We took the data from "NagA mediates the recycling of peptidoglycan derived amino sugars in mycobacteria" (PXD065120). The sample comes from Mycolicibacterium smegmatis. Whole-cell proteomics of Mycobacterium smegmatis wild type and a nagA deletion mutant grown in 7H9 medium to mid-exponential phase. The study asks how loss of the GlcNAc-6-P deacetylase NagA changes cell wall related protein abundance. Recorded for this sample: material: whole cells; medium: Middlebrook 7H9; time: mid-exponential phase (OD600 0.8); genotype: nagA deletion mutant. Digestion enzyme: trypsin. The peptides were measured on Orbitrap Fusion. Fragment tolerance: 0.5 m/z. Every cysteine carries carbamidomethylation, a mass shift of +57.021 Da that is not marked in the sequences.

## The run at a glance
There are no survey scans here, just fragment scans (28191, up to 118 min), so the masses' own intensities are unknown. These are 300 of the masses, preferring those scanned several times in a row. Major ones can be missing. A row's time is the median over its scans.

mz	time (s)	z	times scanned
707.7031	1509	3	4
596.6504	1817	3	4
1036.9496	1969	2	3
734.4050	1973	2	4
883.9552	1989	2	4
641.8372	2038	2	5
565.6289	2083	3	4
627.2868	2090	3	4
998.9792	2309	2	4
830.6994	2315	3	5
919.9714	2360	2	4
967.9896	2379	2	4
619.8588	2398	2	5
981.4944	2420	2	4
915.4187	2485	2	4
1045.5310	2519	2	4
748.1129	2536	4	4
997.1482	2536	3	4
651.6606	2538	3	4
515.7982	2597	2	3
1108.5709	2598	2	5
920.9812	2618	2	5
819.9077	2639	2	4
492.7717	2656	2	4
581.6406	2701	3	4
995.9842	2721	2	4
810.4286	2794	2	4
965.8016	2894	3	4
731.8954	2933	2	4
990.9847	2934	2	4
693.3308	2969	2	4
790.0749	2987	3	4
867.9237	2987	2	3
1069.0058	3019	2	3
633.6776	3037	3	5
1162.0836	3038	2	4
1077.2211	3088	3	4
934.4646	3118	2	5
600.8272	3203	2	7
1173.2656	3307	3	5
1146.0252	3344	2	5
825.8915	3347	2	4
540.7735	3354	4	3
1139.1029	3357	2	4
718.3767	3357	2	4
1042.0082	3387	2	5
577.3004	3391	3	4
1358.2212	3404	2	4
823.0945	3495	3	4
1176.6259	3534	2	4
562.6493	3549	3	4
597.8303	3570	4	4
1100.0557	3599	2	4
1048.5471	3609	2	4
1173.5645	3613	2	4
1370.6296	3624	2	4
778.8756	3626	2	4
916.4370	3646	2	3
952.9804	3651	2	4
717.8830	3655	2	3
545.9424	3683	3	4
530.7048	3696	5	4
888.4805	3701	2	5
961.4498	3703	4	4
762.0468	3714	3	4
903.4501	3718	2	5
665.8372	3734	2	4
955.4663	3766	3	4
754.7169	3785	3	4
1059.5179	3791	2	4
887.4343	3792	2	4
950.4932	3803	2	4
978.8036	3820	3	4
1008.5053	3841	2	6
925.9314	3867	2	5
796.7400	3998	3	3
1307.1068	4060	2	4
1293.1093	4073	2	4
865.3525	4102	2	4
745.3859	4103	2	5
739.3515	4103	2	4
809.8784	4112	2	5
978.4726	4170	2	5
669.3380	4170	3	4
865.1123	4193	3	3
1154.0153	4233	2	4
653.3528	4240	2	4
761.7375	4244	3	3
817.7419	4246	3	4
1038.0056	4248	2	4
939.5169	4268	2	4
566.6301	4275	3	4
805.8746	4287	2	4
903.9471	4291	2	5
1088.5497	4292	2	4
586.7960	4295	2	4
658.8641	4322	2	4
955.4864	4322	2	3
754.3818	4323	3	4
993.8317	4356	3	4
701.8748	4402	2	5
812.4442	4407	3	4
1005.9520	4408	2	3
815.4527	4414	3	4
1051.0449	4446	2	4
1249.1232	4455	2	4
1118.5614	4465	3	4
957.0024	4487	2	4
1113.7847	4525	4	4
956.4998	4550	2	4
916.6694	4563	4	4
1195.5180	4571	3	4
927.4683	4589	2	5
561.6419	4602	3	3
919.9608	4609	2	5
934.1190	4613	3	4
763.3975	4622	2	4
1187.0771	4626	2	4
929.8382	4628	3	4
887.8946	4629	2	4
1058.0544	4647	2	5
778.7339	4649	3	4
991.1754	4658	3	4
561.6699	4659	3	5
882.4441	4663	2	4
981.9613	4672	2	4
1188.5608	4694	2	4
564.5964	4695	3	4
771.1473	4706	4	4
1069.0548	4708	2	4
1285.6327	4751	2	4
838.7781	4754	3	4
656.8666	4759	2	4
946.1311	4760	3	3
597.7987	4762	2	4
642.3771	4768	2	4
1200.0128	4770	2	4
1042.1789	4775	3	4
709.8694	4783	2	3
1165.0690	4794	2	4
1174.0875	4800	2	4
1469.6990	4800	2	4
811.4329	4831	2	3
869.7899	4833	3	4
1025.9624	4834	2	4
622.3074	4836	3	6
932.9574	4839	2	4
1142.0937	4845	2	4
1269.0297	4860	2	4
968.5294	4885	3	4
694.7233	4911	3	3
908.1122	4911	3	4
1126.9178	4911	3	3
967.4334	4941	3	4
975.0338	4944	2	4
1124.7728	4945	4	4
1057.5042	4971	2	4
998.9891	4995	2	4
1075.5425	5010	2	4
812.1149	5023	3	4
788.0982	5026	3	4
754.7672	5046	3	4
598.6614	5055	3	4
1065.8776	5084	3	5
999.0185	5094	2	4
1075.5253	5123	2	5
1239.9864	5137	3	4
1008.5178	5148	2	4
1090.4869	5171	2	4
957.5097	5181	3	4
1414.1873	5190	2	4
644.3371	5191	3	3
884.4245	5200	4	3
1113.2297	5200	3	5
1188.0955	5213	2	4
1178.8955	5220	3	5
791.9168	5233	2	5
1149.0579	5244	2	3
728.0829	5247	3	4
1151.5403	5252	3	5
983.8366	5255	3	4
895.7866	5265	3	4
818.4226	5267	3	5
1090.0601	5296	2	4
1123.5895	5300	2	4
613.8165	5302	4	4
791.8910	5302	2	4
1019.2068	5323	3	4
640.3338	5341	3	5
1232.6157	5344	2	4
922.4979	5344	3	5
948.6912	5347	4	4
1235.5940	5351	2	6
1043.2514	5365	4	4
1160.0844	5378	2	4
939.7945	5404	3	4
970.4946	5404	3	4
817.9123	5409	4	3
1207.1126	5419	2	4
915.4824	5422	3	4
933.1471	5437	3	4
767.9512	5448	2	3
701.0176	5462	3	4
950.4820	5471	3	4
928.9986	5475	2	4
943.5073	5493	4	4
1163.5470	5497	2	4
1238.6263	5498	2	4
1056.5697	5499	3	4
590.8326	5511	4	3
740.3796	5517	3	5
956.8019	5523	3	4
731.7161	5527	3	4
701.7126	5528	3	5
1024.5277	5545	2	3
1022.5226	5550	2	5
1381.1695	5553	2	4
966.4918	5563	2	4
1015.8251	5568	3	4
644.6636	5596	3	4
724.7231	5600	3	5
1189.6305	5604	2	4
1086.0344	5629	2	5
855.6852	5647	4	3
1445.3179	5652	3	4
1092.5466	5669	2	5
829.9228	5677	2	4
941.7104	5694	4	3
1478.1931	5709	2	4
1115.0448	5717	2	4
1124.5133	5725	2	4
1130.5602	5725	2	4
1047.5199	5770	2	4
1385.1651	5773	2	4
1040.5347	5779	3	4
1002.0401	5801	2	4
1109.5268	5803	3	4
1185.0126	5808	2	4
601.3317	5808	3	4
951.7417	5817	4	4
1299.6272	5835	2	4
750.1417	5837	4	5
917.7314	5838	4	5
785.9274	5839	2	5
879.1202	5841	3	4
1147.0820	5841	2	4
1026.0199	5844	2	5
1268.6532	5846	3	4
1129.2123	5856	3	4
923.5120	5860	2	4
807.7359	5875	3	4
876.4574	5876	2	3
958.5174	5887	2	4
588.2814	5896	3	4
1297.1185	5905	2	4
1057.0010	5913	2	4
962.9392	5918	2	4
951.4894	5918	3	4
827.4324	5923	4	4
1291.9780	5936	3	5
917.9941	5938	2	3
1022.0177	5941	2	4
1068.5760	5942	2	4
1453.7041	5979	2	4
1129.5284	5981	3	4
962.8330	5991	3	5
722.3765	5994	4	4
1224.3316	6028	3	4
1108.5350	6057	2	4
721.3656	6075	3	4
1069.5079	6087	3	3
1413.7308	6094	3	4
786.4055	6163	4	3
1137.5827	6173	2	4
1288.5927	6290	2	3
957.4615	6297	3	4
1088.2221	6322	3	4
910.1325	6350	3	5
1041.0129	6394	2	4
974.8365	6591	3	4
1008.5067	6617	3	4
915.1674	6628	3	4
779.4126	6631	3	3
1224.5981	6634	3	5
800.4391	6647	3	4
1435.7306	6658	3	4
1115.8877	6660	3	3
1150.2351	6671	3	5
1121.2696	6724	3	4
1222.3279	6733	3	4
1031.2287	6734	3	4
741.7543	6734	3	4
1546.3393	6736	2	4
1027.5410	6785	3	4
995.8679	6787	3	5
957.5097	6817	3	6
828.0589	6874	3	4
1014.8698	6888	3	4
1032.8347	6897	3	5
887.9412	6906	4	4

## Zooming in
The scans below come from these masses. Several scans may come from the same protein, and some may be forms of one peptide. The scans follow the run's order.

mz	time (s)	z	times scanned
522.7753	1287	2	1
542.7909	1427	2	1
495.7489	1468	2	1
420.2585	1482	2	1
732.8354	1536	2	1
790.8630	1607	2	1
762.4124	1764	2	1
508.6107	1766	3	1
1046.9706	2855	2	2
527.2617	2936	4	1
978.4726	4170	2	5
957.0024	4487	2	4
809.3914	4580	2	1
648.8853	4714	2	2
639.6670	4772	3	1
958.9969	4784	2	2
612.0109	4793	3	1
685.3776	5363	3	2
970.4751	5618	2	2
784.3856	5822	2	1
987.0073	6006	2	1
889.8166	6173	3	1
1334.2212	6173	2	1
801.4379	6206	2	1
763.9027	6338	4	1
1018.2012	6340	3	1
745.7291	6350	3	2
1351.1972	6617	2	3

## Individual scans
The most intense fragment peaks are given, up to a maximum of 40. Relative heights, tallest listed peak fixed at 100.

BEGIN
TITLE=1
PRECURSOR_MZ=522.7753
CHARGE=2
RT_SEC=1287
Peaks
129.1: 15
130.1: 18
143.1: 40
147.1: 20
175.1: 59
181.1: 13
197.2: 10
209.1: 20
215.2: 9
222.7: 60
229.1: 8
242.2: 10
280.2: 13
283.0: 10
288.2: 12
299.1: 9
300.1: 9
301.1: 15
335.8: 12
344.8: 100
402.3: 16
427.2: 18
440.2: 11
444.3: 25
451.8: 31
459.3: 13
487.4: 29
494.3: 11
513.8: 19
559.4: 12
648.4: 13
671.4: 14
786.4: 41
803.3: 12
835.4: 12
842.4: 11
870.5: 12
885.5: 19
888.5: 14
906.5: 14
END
Interpreted peaks: 143.1 (b2) | 175.1 (y1) | 242.2 (b3) | 280.2 (y4(2+)) | 344.8 (y5(2+)) | 402.3 (y6(2+)) | 444.3 (y3) | 451.8 (y7(2+)) | 487.4 (y8(2+)) | 513.8 (precursor-H2O(2+)) | 559.4 (y4) | 671.4 (y5-NH3) | 786.4 (y6-NH3) | 803.3 (y6) | 870.5 (b8) | 885.5 (y7-NH3)
Possible peptides:
1. AAVDEDIRR (prob. 0.99)

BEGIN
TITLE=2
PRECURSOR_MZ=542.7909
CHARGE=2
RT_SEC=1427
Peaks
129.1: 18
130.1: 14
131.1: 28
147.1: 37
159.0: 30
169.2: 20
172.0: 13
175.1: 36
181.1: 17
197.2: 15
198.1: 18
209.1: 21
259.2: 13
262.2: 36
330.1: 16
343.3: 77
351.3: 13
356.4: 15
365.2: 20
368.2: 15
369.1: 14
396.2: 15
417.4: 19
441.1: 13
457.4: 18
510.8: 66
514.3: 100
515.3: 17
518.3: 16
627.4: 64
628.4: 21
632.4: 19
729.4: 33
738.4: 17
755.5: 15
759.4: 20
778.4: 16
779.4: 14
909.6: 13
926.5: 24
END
Interpreted peaks: 129.1 (y1-H2O) | 131.1 (a2) | 147.1 (y1) | 159.0 (b2) | 198.1 (b3-H2O) | 330.1 (b4) | 343.3 (y3) | 441.1 (b5-NH3) | 457.4 (y4) | 514.3 (y5) | 515.3 (y5 M+1) | 627.4 (y6) | 755.5 (y7) | 926.5 (y9)
Possible peptides:
1. ASGNQLGNPVK (prob. 0.99)

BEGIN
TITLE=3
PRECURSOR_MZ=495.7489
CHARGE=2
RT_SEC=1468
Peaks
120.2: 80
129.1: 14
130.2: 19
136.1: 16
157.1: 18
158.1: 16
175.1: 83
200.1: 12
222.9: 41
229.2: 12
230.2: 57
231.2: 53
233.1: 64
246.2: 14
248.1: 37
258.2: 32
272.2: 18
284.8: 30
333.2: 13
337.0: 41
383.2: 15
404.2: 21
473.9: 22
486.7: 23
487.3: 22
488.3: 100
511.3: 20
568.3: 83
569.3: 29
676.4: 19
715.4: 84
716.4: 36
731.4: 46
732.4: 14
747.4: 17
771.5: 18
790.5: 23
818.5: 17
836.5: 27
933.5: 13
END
Interpreted peaks: 120.2 (immonium F) | 157.1 (y1-H2O) | 175.1 (y1) | 229.2 (y2-NH3) | 246.2 (y2) | 248.1 (a2) | 258.2 (b2-H2O) | 284.8 (y6(2+)) | 383.2 (y3) | 486.7 (precursor-H2O(2+)) | 511.3 (y5) | 568.3 (y6) | 569.3 (y6 M+1) | 715.4 (y7) | 716.4 (y7 M+1)
Possible peptides:
1. QFFGGAHAR (prob. 0.99)

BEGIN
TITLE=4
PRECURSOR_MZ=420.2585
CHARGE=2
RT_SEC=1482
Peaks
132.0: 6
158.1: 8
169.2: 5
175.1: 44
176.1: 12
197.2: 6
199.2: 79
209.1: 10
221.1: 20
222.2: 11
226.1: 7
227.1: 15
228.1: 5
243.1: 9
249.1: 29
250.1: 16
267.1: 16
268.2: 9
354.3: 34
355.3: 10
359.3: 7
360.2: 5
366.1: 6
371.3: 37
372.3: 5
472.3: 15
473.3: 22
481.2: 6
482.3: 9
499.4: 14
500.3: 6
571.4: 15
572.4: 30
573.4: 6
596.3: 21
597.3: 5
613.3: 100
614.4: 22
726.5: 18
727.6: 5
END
Interpreted peaks: 158.1 (y1-NH3) | 175.1 (y1) | 199.2 (a2) | 209.1 (b2-H2O) | 227.1 (b2) | 354.3 (y3-NH3) | 355.3 (y3-NH3 M+1) | 371.3 (y3) | 372.3 (y3 M+1) | 481.2 (y4-H2O) | 482.3 (y4-NH3) | 499.4 (y4) | 500.3 (y4 M+1) | 596.3 (y5-NH3) | 597.3 (y5-NH3 M+1) | 613.3 (y5) | 614.4 (y5 M+1) | 726.5 (y6) | 727.6 (y6 M+1)
Possible peptides:
1. LINQPVR (prob. 0.99)

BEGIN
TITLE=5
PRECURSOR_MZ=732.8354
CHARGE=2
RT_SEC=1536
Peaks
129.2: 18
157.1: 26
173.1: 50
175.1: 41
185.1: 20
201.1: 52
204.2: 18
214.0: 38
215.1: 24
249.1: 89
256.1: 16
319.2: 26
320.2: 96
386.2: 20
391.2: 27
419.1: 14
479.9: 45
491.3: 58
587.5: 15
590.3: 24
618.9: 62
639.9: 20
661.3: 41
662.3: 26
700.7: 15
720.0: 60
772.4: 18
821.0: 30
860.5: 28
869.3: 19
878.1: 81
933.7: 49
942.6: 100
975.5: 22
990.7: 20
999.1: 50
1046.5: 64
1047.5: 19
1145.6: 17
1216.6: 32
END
Interpreted peaks: 129.2 (y1-H2O) | 204.2 (y2) | 249.1 (b2) | 319.2 (y3) | 320.2 (b3) | 386.2 (y8-H2O(2+)) | 391.2 (a4) | 419.1 (b4) | 491.3 (y5) | 590.3 (y6) | 661.3 (y7) | 772.4 (y8-NH3) | 860.5 (y9) | 975.5 (y10) | 1046.5 (y11) | 1047.5 (y11 M+1) | 1145.6 (y12) | 1216.6 (y13)
Possible peptides:
1. TM(+15.99)AVADAQAVGDDGK (prob. 0.99)

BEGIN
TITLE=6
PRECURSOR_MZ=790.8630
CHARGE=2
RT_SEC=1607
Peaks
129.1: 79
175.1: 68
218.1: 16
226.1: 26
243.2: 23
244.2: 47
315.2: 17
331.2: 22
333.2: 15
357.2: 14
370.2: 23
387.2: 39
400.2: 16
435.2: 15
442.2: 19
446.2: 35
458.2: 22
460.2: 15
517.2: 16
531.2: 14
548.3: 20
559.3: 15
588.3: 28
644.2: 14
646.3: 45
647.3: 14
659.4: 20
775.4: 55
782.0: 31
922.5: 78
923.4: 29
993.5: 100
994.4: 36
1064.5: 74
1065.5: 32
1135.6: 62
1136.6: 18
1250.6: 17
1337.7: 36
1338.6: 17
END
Interpreted peaks: 175.1 (y1) | 226.1 (b2-H2O) | 244.2 (b2) | 331.2 (b3) | 370.2 (y3-NH3) | 387.2 (y3) | 446.2 (b4) | 458.2 (y4) | 517.2 (b5) | 559.3 (y5) | 588.3 (b6) | 646.3 (y6) | 647.3 (y6 M+1) | 659.4 (b7) | 775.4 (y7) | 782.0 (precursor-H2O(2+)) | 922.5 (y8) | 923.4 (y8 M+1) | 993.5 (y9) | 994.4 (y9 M+1) | 1064.5 (y10) | 1065.5 (y10 M+1) | 1135.6 (y11) | 1136.6 (y11 M+1) | 1250.6 (y12) | 1337.7 (y13) | 1338.6 (y13 M+1)
Possible peptides:
1. KDSDAAAFESTAPDR (prob. 0.99)

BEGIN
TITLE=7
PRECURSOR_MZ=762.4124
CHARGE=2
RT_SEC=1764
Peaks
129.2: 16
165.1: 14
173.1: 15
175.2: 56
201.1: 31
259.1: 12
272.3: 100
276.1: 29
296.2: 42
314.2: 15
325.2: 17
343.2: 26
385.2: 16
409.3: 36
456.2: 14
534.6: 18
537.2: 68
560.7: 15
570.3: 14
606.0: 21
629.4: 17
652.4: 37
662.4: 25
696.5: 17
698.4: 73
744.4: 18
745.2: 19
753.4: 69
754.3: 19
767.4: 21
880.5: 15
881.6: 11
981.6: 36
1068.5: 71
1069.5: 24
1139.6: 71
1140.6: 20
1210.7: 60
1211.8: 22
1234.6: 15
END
Interpreted peaks: 173.1 (a2) | 175.2 (y1) | 201.1 (b2) | 272.3 (y2) | 296.2 (b3-H2O) | 314.2 (b3) | 385.2 (b4) | 409.3 (y3) | 537.2 (y4) | 570.3 (y10(2+)) | 606.0 (y11(2+)) | 652.4 (y5) | 662.4 (y12(2+)) | 753.4 (precursor-H2O(2+)) | 767.4 (y6) | 880.5 (y7) | 981.6 (y8) | 1068.5 (y9) | 1069.5 (y9 M+1) | 1139.6 (y10) | 1140.6 (y10 M+1) | 1210.7 (y11) | 1211.8 (y11 M+1) | 1234.6 (b12-H2O)
Possible peptides:
1. LSIAASTLDDKHPR (prob. 0.99)

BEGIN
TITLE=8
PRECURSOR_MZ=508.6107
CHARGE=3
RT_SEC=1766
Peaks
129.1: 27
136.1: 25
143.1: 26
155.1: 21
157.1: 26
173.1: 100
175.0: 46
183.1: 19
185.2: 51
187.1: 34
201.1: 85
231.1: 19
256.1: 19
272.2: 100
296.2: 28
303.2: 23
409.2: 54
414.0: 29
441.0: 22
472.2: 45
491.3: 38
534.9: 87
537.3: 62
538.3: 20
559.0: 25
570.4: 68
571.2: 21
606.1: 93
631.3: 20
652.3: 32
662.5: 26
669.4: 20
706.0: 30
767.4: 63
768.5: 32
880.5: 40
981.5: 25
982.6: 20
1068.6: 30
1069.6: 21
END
The same neutral mass as scan 7, at another charge and at about the same time. The peaks in common include that scan's y5, y6, y7, y8, y9, y10(2+), y11(2+) and y12(2+).
Interpreted peaks: 157.1 (y1-H2O) | 173.1 (a2) | 175.0 (y1) | 183.1 (b2-H2O) | 201.1 (b2) | 272.2 (y2) | 296.2 (b3-H2O) | 409.2 (y3) | 441.0 (y7(2+)) | 491.3 (y8(2+)) | 534.9 (y9(2+)) | 537.3 (y4) | 538.3 (y4 M+1) | 570.4 (y10(2+)) | 606.1 (y11(2+)) | 652.3 (y5) | 662.5 (y12(2+)) | 706.0 (y13(2+)) | 767.4 (y6) | 768.5 (y6 M+1) | 880.5 (y7) | 981.5 (y8) | 982.6 (y8 M+1) | 1068.6 (y9) | 1069.6 (y9 M+1)
Possible peptides:
1. LSIAASTLDDKHPR (prob. 0.99)

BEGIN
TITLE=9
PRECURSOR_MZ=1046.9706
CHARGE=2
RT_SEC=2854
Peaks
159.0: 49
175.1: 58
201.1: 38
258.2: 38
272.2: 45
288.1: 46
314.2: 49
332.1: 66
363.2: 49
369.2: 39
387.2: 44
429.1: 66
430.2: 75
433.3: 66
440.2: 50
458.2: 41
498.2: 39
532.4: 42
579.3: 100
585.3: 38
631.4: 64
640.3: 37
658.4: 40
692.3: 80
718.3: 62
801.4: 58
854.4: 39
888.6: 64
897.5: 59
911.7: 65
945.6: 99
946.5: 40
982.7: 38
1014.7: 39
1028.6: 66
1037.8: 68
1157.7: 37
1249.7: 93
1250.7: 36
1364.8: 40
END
Interpreted peaks: 175.1 (y1) | 272.2 (b3) | 363.2 (y3) | 369.2 (b4) | 579.3 (y5) | 585.3 (b6) | 692.3 (y6) | 854.4 (b9-H2O) | 888.6 (y8) | 911.7 (y17(2+)) | 945.6 (y9) | 946.5 (y9 M+1) | 1037.8 (precursor-H2O(2+))
Possible peptides:
1. VGDPTDDATEM(+15.99)GPVITDTSR (prob. 0.90)

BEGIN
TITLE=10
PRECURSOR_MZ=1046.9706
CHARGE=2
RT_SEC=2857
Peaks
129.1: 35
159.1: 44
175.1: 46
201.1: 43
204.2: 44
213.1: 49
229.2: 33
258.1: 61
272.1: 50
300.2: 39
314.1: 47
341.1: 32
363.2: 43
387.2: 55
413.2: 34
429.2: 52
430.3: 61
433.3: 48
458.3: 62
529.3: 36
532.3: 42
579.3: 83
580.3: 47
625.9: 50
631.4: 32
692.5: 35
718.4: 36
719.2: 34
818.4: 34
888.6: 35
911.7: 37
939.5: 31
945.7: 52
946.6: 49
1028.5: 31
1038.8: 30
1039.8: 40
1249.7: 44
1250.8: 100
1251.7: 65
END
Same precursor as scan 9 and at about the same time. Recurring here: that scan's b3, y1, y3, y5, y6, y8 and y17(2+).
Interpreted peaks: 129.1 (a2) | 175.1 (y1) | 272.1 (b3) | 363.2 (y3) | 579.3 (y5) | 692.5 (y6) | 888.6 (y8) | 911.7 (y17(2+)) | 1038.8 (precursor-NH3(2+))
Possible peptides:
1. VGDPTDDATEM(+15.99)GPVITDTSR (prob. 0.90)

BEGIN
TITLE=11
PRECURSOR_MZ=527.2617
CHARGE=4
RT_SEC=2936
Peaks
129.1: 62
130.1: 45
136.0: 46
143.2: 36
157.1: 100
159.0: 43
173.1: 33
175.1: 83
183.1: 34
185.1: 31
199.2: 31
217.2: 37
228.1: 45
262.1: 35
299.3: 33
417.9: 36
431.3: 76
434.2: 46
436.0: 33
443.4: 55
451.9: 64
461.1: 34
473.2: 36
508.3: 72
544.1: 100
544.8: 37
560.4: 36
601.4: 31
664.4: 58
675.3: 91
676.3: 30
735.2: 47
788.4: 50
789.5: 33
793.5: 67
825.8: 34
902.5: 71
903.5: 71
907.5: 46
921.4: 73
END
Interpreted peaks: 129.1 (a2) | 136.0 (immonium Y) | 157.1 (b2) | 175.1 (y1) | 431.3 (y3) | 461.1 (b8(2+)) | 544.1 (y9(2+)) | 560.4 (y4) | 675.3 (y5) | 676.3 (y5 M+1) | 788.4 (y6) | 825.8 (y14(2+)) | 902.5 (y7 or b16(2+)) | 921.4 (b8)
Possible peptides:
1. VGYHDYEGVALNLDEQKR (prob. 0.99)

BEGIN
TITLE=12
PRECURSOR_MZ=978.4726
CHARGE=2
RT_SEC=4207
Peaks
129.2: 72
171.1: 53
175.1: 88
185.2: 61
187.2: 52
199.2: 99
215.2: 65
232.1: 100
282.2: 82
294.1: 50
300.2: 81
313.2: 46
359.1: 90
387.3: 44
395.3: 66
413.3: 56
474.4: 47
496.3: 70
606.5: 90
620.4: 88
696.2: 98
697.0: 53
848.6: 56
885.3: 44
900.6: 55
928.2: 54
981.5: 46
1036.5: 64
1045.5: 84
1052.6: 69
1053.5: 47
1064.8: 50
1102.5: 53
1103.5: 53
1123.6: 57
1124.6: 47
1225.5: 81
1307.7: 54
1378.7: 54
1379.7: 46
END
Interpreted peaks: 171.1 (a2) | 175.1 (y1) | 199.2 (b2) | 232.1 (y2) | 282.2 (b3-H2O) | 300.2 (b3) | 395.3 (b4-H2O) | 413.3 (b4) | 496.3 (b5-H2O) | 696.2 (y6) | 928.2 (y18(2+)) | 981.5 (y9) | 1052.6 (y10) | 1053.5 (y10 M+1) | 1123.6 (y11) | 1124.6 (y11 M+1)
Possible peptides:
1. TPTLTAM(+15.99)TAAGLDYVSDGR (prob. 0.99)

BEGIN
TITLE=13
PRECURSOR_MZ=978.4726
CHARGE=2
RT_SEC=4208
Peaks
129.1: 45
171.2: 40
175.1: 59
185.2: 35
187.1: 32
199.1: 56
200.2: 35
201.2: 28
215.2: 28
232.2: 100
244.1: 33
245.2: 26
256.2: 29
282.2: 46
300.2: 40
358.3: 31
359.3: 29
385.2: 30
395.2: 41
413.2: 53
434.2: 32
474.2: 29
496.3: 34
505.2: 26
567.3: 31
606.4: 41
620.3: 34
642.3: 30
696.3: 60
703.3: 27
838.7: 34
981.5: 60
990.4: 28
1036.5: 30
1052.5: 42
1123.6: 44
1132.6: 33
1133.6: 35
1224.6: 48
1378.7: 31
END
Same precursor as scan 12 and at about the same time. The peaks in common include that scan's b3, b4, y1, y2, y6, y9, y10 and y11.
Interpreted peaks: 171.2 (a2) | 175.1 (y1) | 199.1 (b2) | 215.2 (y2-NH3) | 232.2 (y2) | 282.2 (b3-H2O) | 300.2 (b3) | 385.2 (a4) | 395.2 (b4-H2O) | 413.2 (b4) | 434.2 (y4) | 496.3 (b5-H2O) | 567.3 (b6-H2O) | 696.3 (y6) | 981.5 (y9) | 1052.5 (y10) | 1123.6 (y11) | 1224.6 (y12)
Possible peptides:
1. TPTLTAM(+15.99)TAAGLDYVSDGR (prob. 0.99)

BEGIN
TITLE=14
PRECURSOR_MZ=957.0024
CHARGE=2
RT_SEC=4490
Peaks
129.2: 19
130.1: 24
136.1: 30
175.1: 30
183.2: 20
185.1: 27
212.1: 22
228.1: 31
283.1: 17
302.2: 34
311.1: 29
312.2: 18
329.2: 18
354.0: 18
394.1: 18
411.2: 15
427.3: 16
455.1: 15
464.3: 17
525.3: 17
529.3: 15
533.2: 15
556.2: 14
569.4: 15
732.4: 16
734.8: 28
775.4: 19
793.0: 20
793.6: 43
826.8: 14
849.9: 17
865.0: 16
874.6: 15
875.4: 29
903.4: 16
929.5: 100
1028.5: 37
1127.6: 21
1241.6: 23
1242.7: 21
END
Interpreted peaks: 175.1 (y1) | 183.2 (b2-H2O) | 329.2 (a4) | 533.2 (y5) | 929.5 (y9) | 1028.5 (y10) | 1127.6 (y11) | 1241.6 (y12) | 1242.7 (y12 M+1)
Possible peptides:
1. EAGVTTLNVVPIGETAADR (prob. 0.90)

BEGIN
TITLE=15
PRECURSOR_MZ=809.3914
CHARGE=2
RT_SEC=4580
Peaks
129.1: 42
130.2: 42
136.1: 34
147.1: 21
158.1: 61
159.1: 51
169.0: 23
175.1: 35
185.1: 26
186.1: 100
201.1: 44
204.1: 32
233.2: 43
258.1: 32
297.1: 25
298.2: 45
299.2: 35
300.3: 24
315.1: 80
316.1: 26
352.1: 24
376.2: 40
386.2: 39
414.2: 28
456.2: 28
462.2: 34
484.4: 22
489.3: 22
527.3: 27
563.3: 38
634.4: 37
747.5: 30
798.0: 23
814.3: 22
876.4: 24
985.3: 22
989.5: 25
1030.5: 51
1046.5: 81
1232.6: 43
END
Interpreted peaks: 129.1 (y1-H2O) | 147.1 (y1) | 158.1 (a2) | 159.1 (immonium W) | 169.0 (b2-NH3) | 186.1 (b2) | 204.1 (y2) | 297.1 (b3-H2O) | 298.2 (b3-NH3) | 315.1 (b3) | 386.2 (b4) | 462.2 (y4) | 563.3 (y5) | 634.4 (y6) | 747.5 (y7) | 876.4 (y8) | 989.5 (y9) | 1046.5 (y10) | 1232.6 (y11)
Possible peptides:
1. NAEAWGLELATEEGK (prob. 0.99)

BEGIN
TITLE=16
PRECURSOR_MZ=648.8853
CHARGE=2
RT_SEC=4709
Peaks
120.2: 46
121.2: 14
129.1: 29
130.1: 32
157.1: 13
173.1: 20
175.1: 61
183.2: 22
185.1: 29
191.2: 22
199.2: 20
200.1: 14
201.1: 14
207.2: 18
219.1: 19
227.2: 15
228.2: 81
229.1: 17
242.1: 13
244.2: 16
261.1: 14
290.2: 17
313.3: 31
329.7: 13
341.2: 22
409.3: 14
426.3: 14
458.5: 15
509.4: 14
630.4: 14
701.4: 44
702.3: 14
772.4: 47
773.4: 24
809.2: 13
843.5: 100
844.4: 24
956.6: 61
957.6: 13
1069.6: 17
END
Interpreted peaks: 129.1 (b2) | 157.1 (y1-H2O) | 175.1 (y1) | 228.2 (b3) | 290.2 (y2) | 313.3 (a4) | 341.2 (b4) | 426.3 (a5) | 630.4 (y5) | 701.4 (y6) | 702.3 (y6 M+1) | 772.4 (y7) | 773.4 (y7 M+1) | 843.5 (y8) | 844.4 (y8 M+1) | 956.6 (y9) | 957.6 (y9 M+1) | 1069.6 (y10)
Possible peptides:
1. GAVLLAAAQIVDR (prob. 0.99)

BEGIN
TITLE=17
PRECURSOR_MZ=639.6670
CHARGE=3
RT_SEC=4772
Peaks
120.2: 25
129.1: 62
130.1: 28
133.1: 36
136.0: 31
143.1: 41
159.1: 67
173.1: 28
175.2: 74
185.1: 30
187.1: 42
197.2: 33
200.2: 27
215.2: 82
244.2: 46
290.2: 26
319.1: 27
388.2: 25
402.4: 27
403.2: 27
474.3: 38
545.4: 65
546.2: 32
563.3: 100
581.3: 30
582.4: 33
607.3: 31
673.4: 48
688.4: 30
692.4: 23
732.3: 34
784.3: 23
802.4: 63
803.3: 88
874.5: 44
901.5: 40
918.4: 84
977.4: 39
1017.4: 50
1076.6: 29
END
Interpreted peaks: 120.2 (immonium F) | 175.2 (y1) | 215.2 (a2) | 403.2 (y7(2+)) | 563.3 (y5) | 607.3 (y11(2+)) | 692.4 (y6) | 977.4 (y9) | 1076.6 (y10)
Possible peptides:
1. EISGFGIHVTAIEPGSFR (prob. 0.90)

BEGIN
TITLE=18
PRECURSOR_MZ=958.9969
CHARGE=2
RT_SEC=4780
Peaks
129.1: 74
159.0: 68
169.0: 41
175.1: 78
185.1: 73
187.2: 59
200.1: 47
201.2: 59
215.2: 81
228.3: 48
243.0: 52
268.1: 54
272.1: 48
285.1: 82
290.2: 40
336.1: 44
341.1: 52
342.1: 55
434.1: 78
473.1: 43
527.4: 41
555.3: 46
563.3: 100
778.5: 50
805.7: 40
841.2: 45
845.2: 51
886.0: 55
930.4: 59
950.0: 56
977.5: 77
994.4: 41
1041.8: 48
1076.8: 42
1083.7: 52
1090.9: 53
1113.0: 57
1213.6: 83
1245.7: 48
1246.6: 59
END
The same neutral mass as scan 17, at another charge and at about the same time. The peaks in common include scan 17's y1, y5, y9 and y10.
Interpreted peaks: 175.1 (y1) | 215.2 (a2) | 563.3 (y5) | 950.0 (precursor-H2O(2+)) | 977.5 (y9) | 1076.8 (y10) | 1213.6 (y11)
Possible peptides:
1. EISGFGIHVTAIEPGSFR (prob. 0.90)

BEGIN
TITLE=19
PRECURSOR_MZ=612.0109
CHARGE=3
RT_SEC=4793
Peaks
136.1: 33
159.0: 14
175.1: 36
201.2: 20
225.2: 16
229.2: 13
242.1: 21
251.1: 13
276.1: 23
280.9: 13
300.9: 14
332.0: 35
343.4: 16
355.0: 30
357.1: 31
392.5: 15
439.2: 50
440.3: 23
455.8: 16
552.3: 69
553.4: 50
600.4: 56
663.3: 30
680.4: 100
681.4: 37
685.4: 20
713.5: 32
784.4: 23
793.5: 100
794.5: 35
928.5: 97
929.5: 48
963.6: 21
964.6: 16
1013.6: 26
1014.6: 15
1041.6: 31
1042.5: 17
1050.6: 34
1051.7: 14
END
Interpreted peaks: 136.1 (immonium Y) | 175.1 (y1) | 276.1 (y2) | 300.9 (b5(2+)) | 439.2 (y3) | 455.8 (b9-H2O(2+)) | 552.3 (y4) | 600.4 (b5) | 680.4 (y5) | 681.4 (y5 M+1) | 685.4 (a6) | 713.5 (b6) | 784.4 (b7) | 793.5 (y6) | 794.5 (y6 M+1) | 928.5 (b9) | 929.5 (b9 M+1) | 963.6 (y8) | 964.6 (y8 M+1) | 1041.6 (b10) | 1042.5 (b10 M+1) | 1050.6 (y9) | 1051.7 (y9 M+1)
Possible peptides:
1. TDRVQLASGILQLYTR (prob. 0.99)

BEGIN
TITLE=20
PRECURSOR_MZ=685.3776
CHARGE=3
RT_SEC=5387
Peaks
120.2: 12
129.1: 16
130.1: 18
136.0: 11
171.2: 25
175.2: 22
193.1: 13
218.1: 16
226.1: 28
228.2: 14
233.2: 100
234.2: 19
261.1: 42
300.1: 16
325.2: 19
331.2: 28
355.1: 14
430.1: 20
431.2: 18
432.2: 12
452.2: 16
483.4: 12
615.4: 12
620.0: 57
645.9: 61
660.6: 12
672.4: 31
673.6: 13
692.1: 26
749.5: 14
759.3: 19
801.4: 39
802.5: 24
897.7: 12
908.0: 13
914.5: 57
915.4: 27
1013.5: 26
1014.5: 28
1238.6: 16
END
Interpreted peaks: 175.2 (y1) | 233.2 (a2) | 261.1 (b2) | 331.2 (y3) | 615.4 (y5) | 620.0 (y11(2+)) | 672.4 (b7 or y6) | 692.1 (b14(2+) or y13(2+)) | 759.3 (b8) | 801.4 (y7) | 802.5 (y7 M+1) | 897.7 (y18(2+)) | 914.5 (y8) | 915.4 (y8 M+1) | 1013.5 (y9) | 1238.6 (y11)
Possible peptides:
1. FILGLGASGPQVIEGFHGVR (prob. 0.99)

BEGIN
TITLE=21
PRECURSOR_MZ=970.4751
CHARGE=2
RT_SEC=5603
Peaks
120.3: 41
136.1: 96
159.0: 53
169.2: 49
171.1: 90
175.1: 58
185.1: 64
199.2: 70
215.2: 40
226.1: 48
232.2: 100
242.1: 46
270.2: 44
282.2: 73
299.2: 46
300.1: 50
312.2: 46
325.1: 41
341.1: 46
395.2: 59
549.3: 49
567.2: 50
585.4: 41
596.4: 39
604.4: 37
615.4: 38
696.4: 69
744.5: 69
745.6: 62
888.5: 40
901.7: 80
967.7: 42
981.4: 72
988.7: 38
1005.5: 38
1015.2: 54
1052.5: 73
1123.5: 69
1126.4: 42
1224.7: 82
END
Relative to scan 12, the neutral mass is about 16.00 Da lighter. Shared peaks include scan 12's b2, b3, y1, y2, y6, y9, y10 and y11.
Interpreted peaks: 136.1 (immonium Y) | 171.1 (a2) | 175.1 (y1) | 199.2 (b2) | 232.2 (y2) | 282.2 (b3-H2O) | 300.1 (b3) | 395.2 (b4-H2O) | 585.4 (b6) | 696.4 (y6) | 888.5 (b9) | 981.4 (y9) | 1052.5 (y10) | 1123.5 (y11) | 1224.7 (y12)
Possible peptides:
1. TPTLTAMTAAGLDYVSDGR (prob. 0.99)

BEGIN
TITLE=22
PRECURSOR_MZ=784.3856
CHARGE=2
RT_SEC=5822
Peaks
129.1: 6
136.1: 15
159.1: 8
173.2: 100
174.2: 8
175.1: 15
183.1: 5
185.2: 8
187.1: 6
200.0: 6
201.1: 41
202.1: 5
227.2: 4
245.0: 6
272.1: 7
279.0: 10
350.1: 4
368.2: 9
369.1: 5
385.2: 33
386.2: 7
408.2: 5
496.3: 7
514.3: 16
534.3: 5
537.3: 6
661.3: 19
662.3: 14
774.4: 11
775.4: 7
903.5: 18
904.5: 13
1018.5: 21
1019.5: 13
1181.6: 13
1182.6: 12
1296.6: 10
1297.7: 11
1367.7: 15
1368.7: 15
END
Interpreted peaks: 136.1 (immonium Y) | 173.2 (a2) | 175.1 (y1) | 183.1 (b2-H2O) | 201.1 (b2) | 272.1 (b3) | 368.2 (y3-NH3) | 385.2 (y3) | 386.2 (y3 M+1) | 496.3 (y4-H2O) | 514.3 (y4) | 661.3 (y5) | 774.4 (y6) | 903.5 (y7) | 904.5 (y7 M+1) | 1018.5 (y8) | 1019.5 (y8 M+1) | 1181.6 (y9) | 1182.6 (y9 M+1) | 1296.6 (y10) | 1367.7 (y11) | 1368.7 (y11 M+1)
Possible peptides:
1. SIADYDELFEPIR (prob. 0.99)

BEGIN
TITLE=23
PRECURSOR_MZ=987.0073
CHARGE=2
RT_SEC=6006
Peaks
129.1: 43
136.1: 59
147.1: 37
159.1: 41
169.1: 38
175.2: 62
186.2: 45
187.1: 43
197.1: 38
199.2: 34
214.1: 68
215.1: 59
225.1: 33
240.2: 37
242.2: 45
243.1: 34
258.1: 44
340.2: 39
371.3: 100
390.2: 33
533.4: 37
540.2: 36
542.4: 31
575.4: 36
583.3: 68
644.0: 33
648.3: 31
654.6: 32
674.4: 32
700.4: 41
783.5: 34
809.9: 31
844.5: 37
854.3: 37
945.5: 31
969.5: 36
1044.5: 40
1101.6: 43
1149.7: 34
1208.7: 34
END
Interpreted peaks: 129.1 (y1-H2O) | 147.1 (y1) | 214.1 (a2) | 242.2 (b2) | 340.2 (b3-NH3) | 575.4 (y5) | 674.4 (y6) | 844.5 (y8) | 945.5 (y9) | 1044.5 (y10)
Possible peptides:
1. QLDVTDDAAVTAVVAEVEK (prob. 0.90)

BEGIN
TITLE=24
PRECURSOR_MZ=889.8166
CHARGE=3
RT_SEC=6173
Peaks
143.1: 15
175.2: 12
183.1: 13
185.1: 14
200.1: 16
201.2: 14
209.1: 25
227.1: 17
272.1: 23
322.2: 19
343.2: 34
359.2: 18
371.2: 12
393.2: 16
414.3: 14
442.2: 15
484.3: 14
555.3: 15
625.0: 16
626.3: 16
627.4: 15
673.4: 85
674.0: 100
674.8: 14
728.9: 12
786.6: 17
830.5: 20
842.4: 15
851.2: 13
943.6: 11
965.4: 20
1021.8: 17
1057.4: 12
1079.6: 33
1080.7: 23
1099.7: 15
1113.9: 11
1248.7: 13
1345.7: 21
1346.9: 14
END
Interpreted peaks: 143.1 (b2) | 175.2 (y1) | 272.1 (b3) | 343.2 (b4) | 359.2 (y3) | 414.3 (a5) | 442.2 (b5) | 484.3 (b10(2+)) | 555.3 (b6) | 625.0 (y12(2+)) | 626.3 (b7) | 673.4 (y13(2+)) | 728.9 (y14-H2O(2+)) | 786.6 (y15(2+)) | 830.5 (y8) | 851.2 (y16(2+)) | 943.6 (y9) | 965.4 (y18(2+)) | 1021.8 (y19(2+)) | 1057.4 (y20(2+)) | 1079.6 (b11-NH3) | 1113.9 (y21(2+)) | 1248.7 (y12) | 1345.7 (y13) | 1346.9 (y13 M+1)
Possible peptides:
1. AAEAVLAILDEPEPPAHLVLGSDALR (prob. 0.99)

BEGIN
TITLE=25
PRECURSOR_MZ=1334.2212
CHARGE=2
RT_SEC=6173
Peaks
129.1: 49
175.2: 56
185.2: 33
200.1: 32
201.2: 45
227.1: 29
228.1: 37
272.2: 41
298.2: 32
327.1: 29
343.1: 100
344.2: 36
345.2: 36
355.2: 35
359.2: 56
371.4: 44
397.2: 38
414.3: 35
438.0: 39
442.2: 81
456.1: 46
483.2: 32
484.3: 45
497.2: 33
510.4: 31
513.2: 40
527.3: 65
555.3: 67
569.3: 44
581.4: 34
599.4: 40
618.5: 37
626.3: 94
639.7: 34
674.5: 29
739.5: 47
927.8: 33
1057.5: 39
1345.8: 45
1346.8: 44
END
The same neutral mass as scan 24, at another charge and at about the same time. Recurring here: that scan's b4, b5, b6, b7, y1, y3, y13 and y20(2+).
Interpreted peaks: 175.2 (y1) | 272.2 (b3) | 343.1 (b4) | 359.2 (y3) | 442.2 (b5) | 555.3 (b6) | 618.5 (y6) | 626.3 (b7) | 739.5 (b8) | 1057.5 (y20(2+)) | 1345.8 (y13) | 1346.8 (y13 M+1)
Possible peptides:
1. AAEAVLAILDEPEPPAHLVLGSDALR (prob. 0.90)

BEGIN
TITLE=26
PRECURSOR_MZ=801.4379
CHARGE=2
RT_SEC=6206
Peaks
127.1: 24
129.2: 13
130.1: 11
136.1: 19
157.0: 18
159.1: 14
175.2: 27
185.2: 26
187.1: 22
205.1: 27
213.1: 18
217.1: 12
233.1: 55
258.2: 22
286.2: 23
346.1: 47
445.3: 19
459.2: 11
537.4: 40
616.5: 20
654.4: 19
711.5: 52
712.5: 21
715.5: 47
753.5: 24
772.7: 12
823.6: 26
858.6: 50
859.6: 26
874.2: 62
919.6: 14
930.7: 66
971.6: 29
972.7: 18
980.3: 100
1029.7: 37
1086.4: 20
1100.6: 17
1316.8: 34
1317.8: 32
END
Interpreted peaks: 159.1 (immonium W) | 175.2 (y1) | 258.2 (a2) | 286.2 (b2) | 654.4 (y6) | 711.5 (y7) | 712.5 (y7 M+1) | 858.6 (y8) | 859.6 (y8 M+1) | 971.6 (y9) | 972.7 (y9 M+1) | 1100.6 (y10) | 1316.8 (y12) | 1317.8 (y12 M+1)
Possible peptides:
1. VWSEELFGPVLAVR (prob. 0.99)

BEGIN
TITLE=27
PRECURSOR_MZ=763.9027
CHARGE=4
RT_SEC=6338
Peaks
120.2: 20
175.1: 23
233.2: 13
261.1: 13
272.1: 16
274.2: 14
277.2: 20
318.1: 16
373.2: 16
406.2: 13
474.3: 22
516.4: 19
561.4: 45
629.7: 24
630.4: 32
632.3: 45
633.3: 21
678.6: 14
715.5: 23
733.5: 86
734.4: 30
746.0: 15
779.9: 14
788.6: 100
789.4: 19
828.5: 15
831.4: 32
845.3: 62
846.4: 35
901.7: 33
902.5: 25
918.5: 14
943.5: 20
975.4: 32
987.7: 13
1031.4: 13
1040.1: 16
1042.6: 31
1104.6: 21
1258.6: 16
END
Interpreted peaks: 120.2 (immonium F) | 175.1 (y1) | 274.2 (y2) | 318.1 (b6(2+)) | 474.3 (y4) | 516.4 (b9(2+)) | 561.4 (y5) | 629.7 (b11(2+)) | 632.3 (y6) | 633.3 (y6 M+1) | 678.6 (b12(2+)) | 715.5 (y7-H2O) | 733.5 (y7) | 734.4 (y7 M+1) | 788.6 (b14(2+)) | 828.5 (y8-H2O) | 831.4 (b22(3+)) | 845.3 (b15(2+)) | 901.7 (b16(2+)) | 918.5 (b8) | 975.4 (b17(2+) or y9) | 1031.4 (b9) | 1104.6 (y10) | 1258.6 (b11)
Possible peptides:
1. LPGNDHHFLINPYGLLFEEITASSLVR (prob. 0.99)

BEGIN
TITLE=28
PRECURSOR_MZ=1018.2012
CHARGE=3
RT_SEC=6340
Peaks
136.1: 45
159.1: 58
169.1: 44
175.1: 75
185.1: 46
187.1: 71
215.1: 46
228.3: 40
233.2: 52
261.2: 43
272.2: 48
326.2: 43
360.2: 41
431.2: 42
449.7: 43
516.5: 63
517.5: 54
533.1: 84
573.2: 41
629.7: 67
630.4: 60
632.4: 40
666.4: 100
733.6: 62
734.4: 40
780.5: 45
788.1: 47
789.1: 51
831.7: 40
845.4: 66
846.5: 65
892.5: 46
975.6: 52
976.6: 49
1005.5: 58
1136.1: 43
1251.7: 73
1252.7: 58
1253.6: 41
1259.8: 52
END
Same neutral mass as scan 27, in a different charge state and at about the same time. Recurring here: that scan's b9(2+), b15(2+), b22(3+), y1, y6 and y7.
Interpreted peaks: 136.1 (immonium Y) | 175.1 (y1) | 516.5 (b9(2+)) | 632.4 (y6) | 733.6 (y7) | 831.7 (b22(3+)) | 845.4 (b15(2+)) | 846.5 (y8) | 975.6 (y9) | 1251.7 (y11) | 1252.7 (y11 M+1)
Possible peptides:
1. LPGNDHHFLINPYGLLFEEITASSLVR (prob. 0.90)

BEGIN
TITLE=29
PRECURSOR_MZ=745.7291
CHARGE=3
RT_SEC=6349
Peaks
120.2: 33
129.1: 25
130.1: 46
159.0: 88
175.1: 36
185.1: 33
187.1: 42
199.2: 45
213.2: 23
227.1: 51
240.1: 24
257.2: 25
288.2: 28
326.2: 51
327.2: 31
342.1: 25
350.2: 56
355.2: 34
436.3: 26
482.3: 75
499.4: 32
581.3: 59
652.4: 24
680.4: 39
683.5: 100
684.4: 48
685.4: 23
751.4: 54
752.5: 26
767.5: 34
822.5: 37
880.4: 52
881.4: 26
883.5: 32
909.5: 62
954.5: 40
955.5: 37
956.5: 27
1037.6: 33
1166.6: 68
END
Interpreted peaks: 175.1 (y1) | 187.1 (a2) | 213.2 (y3(2+)) | 288.2 (y2) | 482.3 (y4) | 581.3 (y5) | 680.4 (y6) | 751.4 (y7) | 752.5 (y7 M+1) | 822.5 (y8) | 909.5 (y9) | 1037.6 (y10) | 1166.6 (y11)
Possible peptides:
1. LTEQDIANAIEQSAAVVGHLR (prob. 0.99)

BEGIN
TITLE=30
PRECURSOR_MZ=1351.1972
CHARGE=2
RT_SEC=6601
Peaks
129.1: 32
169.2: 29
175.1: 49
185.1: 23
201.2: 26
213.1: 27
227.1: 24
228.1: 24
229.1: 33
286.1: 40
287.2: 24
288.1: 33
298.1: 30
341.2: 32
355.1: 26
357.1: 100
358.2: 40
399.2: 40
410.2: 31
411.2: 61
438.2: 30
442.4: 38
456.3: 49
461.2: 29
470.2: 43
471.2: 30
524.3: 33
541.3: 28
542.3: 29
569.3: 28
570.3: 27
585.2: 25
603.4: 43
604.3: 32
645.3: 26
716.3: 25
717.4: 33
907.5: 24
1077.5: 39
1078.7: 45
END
Interpreted peaks: 129.1 (b2) | 175.1 (y1) | 228.1 (y2-H2O) | 229.1 (y2-NH3) | 357.1 (b4) | 470.2 (b5) | 541.3 (a6) | 569.3 (b6) | 716.3 (b7) | 907.5 (y9) | 1077.5 (y11)
Possible peptides:
1. AGLDIVFVPEAYSFDAVSGLGYLAAR (prob. 0.90)

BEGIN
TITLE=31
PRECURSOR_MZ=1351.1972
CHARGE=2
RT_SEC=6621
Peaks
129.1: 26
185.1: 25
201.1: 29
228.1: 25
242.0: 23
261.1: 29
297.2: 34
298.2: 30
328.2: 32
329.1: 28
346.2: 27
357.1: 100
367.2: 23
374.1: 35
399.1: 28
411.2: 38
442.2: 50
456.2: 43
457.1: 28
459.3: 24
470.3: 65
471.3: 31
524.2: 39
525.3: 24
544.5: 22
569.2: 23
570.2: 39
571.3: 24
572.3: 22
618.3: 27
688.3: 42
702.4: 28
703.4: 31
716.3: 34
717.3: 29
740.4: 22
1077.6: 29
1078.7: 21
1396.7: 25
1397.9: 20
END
Same precursor as scan 30 and at about the same time. Recurring here: that scan's b2, b4, b5, b6, b7 and y11.
Interpreted peaks: 129.1 (b2) | 228.1 (y2-H2O) | 242.0 (b3) | 357.1 (b4) | 442.2 (a5) | 470.3 (b5) | 569.2 (b6) | 716.3 (b7) | 1077.6 (y11) | 1078.7 (y11 M+1)
Possible peptides:
1. AGLDIVFVPEAYSFDAVSGLGYLAAR (prob. 0.90)

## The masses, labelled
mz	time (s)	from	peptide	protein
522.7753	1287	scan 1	AAVDEDIRR	Short chain dehydrogenase (A0QXU2)
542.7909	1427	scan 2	ASGNQLGNPVK	Short chain dehydrogenase (A0QXU2)
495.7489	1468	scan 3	QFFGGAHAR	Thioesterase domain-containing protein (I7FUX3)
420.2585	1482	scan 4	LINQPVR	Luciferase-like oxidoreductase (I7GFZ2)
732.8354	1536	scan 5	TM(+15.99)AVADAQAVGDDGK	Thioesterase domain-containing protein (I7FUX3)
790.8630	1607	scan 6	KDSDAAAFESTAPDR	Short chain dehydrogenase (A0QXU2)
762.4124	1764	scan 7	LSIAASTLDDKHPR	NADPH-dependent FMN reductase (I7FIU5)
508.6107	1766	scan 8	LSIAASTLDDKHPR	NADPH-dependent FMN reductase (I7FIU5)
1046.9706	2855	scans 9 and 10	VGDPTDDATEM(+15.99)GPVITDTSR	Aldehyde dehydrogenase, thermostable (A0R6V7)
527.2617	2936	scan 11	VGYHDYEGVALNLDEQKR	Class II aldolase/adducin (I7GG84)
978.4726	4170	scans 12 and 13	TPTLTAM(+15.99)TAAGLDYVSDGR	Luciferase-like oxidoreductase (I7GFZ2)
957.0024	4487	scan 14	EAGVTTLNVVPIGETAADR	Luciferase-like oxidoreductase (I7GFZ2)
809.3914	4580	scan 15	NAEAWGLELATEEGK	Aldehyde dehydrogenase, thermostable (A0R6V7)
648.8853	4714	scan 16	GAVLLAAAQIVDR	Aldehyde dehydrogenase, thermostable (A0R6V7)
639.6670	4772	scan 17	EISGFGIHVTAIEPGSFR	Short chain dehydrogenase (A0QXU2)
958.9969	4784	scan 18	EISGFGIHVTAIEPGSFR	Short chain dehydrogenase (A0QXU2)
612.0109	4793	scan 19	TDRVQLASGILQLYTR	Luciferase-like oxidoreductase (I7GFZ2)
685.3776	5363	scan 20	FILGLGASGPQVIEGFHGVR	Luciferase-like oxidoreductase (I7GFZ2)
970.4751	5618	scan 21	TPTLTAMTAAGLDYVSDGR	Luciferase-like oxidoreductase (I7GFZ2)
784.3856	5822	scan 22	SIADYDELFEPIR	Short chain dehydrogenase (A0QXU2)
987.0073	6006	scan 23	QLDVTDDAAVTAVVAEVEK	Short chain dehydrogenase (A0QXU2)
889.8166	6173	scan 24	AAEAVLAILDEPEPPAHLVLGSDALR	Short chain dehydrogenase (A0QXU2)
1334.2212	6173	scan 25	AAEAVLAILDEPEPPAHLVLGSDALR	Short chain dehydrogenase (A0QXU2)
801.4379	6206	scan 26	VWSEELFGPVLAVR	Aldehyde dehydrogenase, thermostable (A0R6V7)
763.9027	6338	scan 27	LPGNDHHFLINPYGLLFEEITASSLVR	Class II aldolase/adducin (I7GG84)
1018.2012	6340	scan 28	LPGNDHHFLINPYGLLFEEITASSLVR	Class II aldolase/adducin (I7GG84)
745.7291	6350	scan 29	LTEQDIANAIEQSAAVVGHLR	DUF4007 domain-containing protein (A0QRU6)
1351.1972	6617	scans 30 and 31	AGLDIVFVPEAYSFDAVSGLGYLAAR	Luciferase-like oxidoreductase (I7GFZ2)

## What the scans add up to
- Scans 1, 2, 6, 17, 18, 22, 23, 24 and 25: 7 peptides of Short chain dehydrogenase (MSMEG_3426, A0QXU2). These scans cover residues 34-48, 53-71, 164-181, 195-207, 213-249 and 256-264 of its 283 residues.
- Scans 3 and 5: 2 peptides of Thioesterase domain-containing protein (MSMEI_6292, I7FUX3). These scans cover residues 312-320 and 331-345 of its 356 residues.
- Scans 4, 12, 13, 14, 19, 20, 21, 30 and 31: 6 peptides of Luciferase-like oxidoreductase (MSMEI_6425, I7GFZ2). These scans cover residues 26-106, 155-161 and 316-334 of its 345 residues.
- Scans 9, 10, 15, 16 and 26: 4 peptides of Aldehyde dehydrogenase, thermostable (MSMEG_6687, A0R6V7). These scans cover residues 68-95, 312-331 and 380-393 of its 487 residues.
- Scans 11, 27 and 28: 2 peptides of Class II aldolase/adducin (MSMEI_6680, I7GG84). These scans cover residues 43-69 and 137-154 of its 255 residues.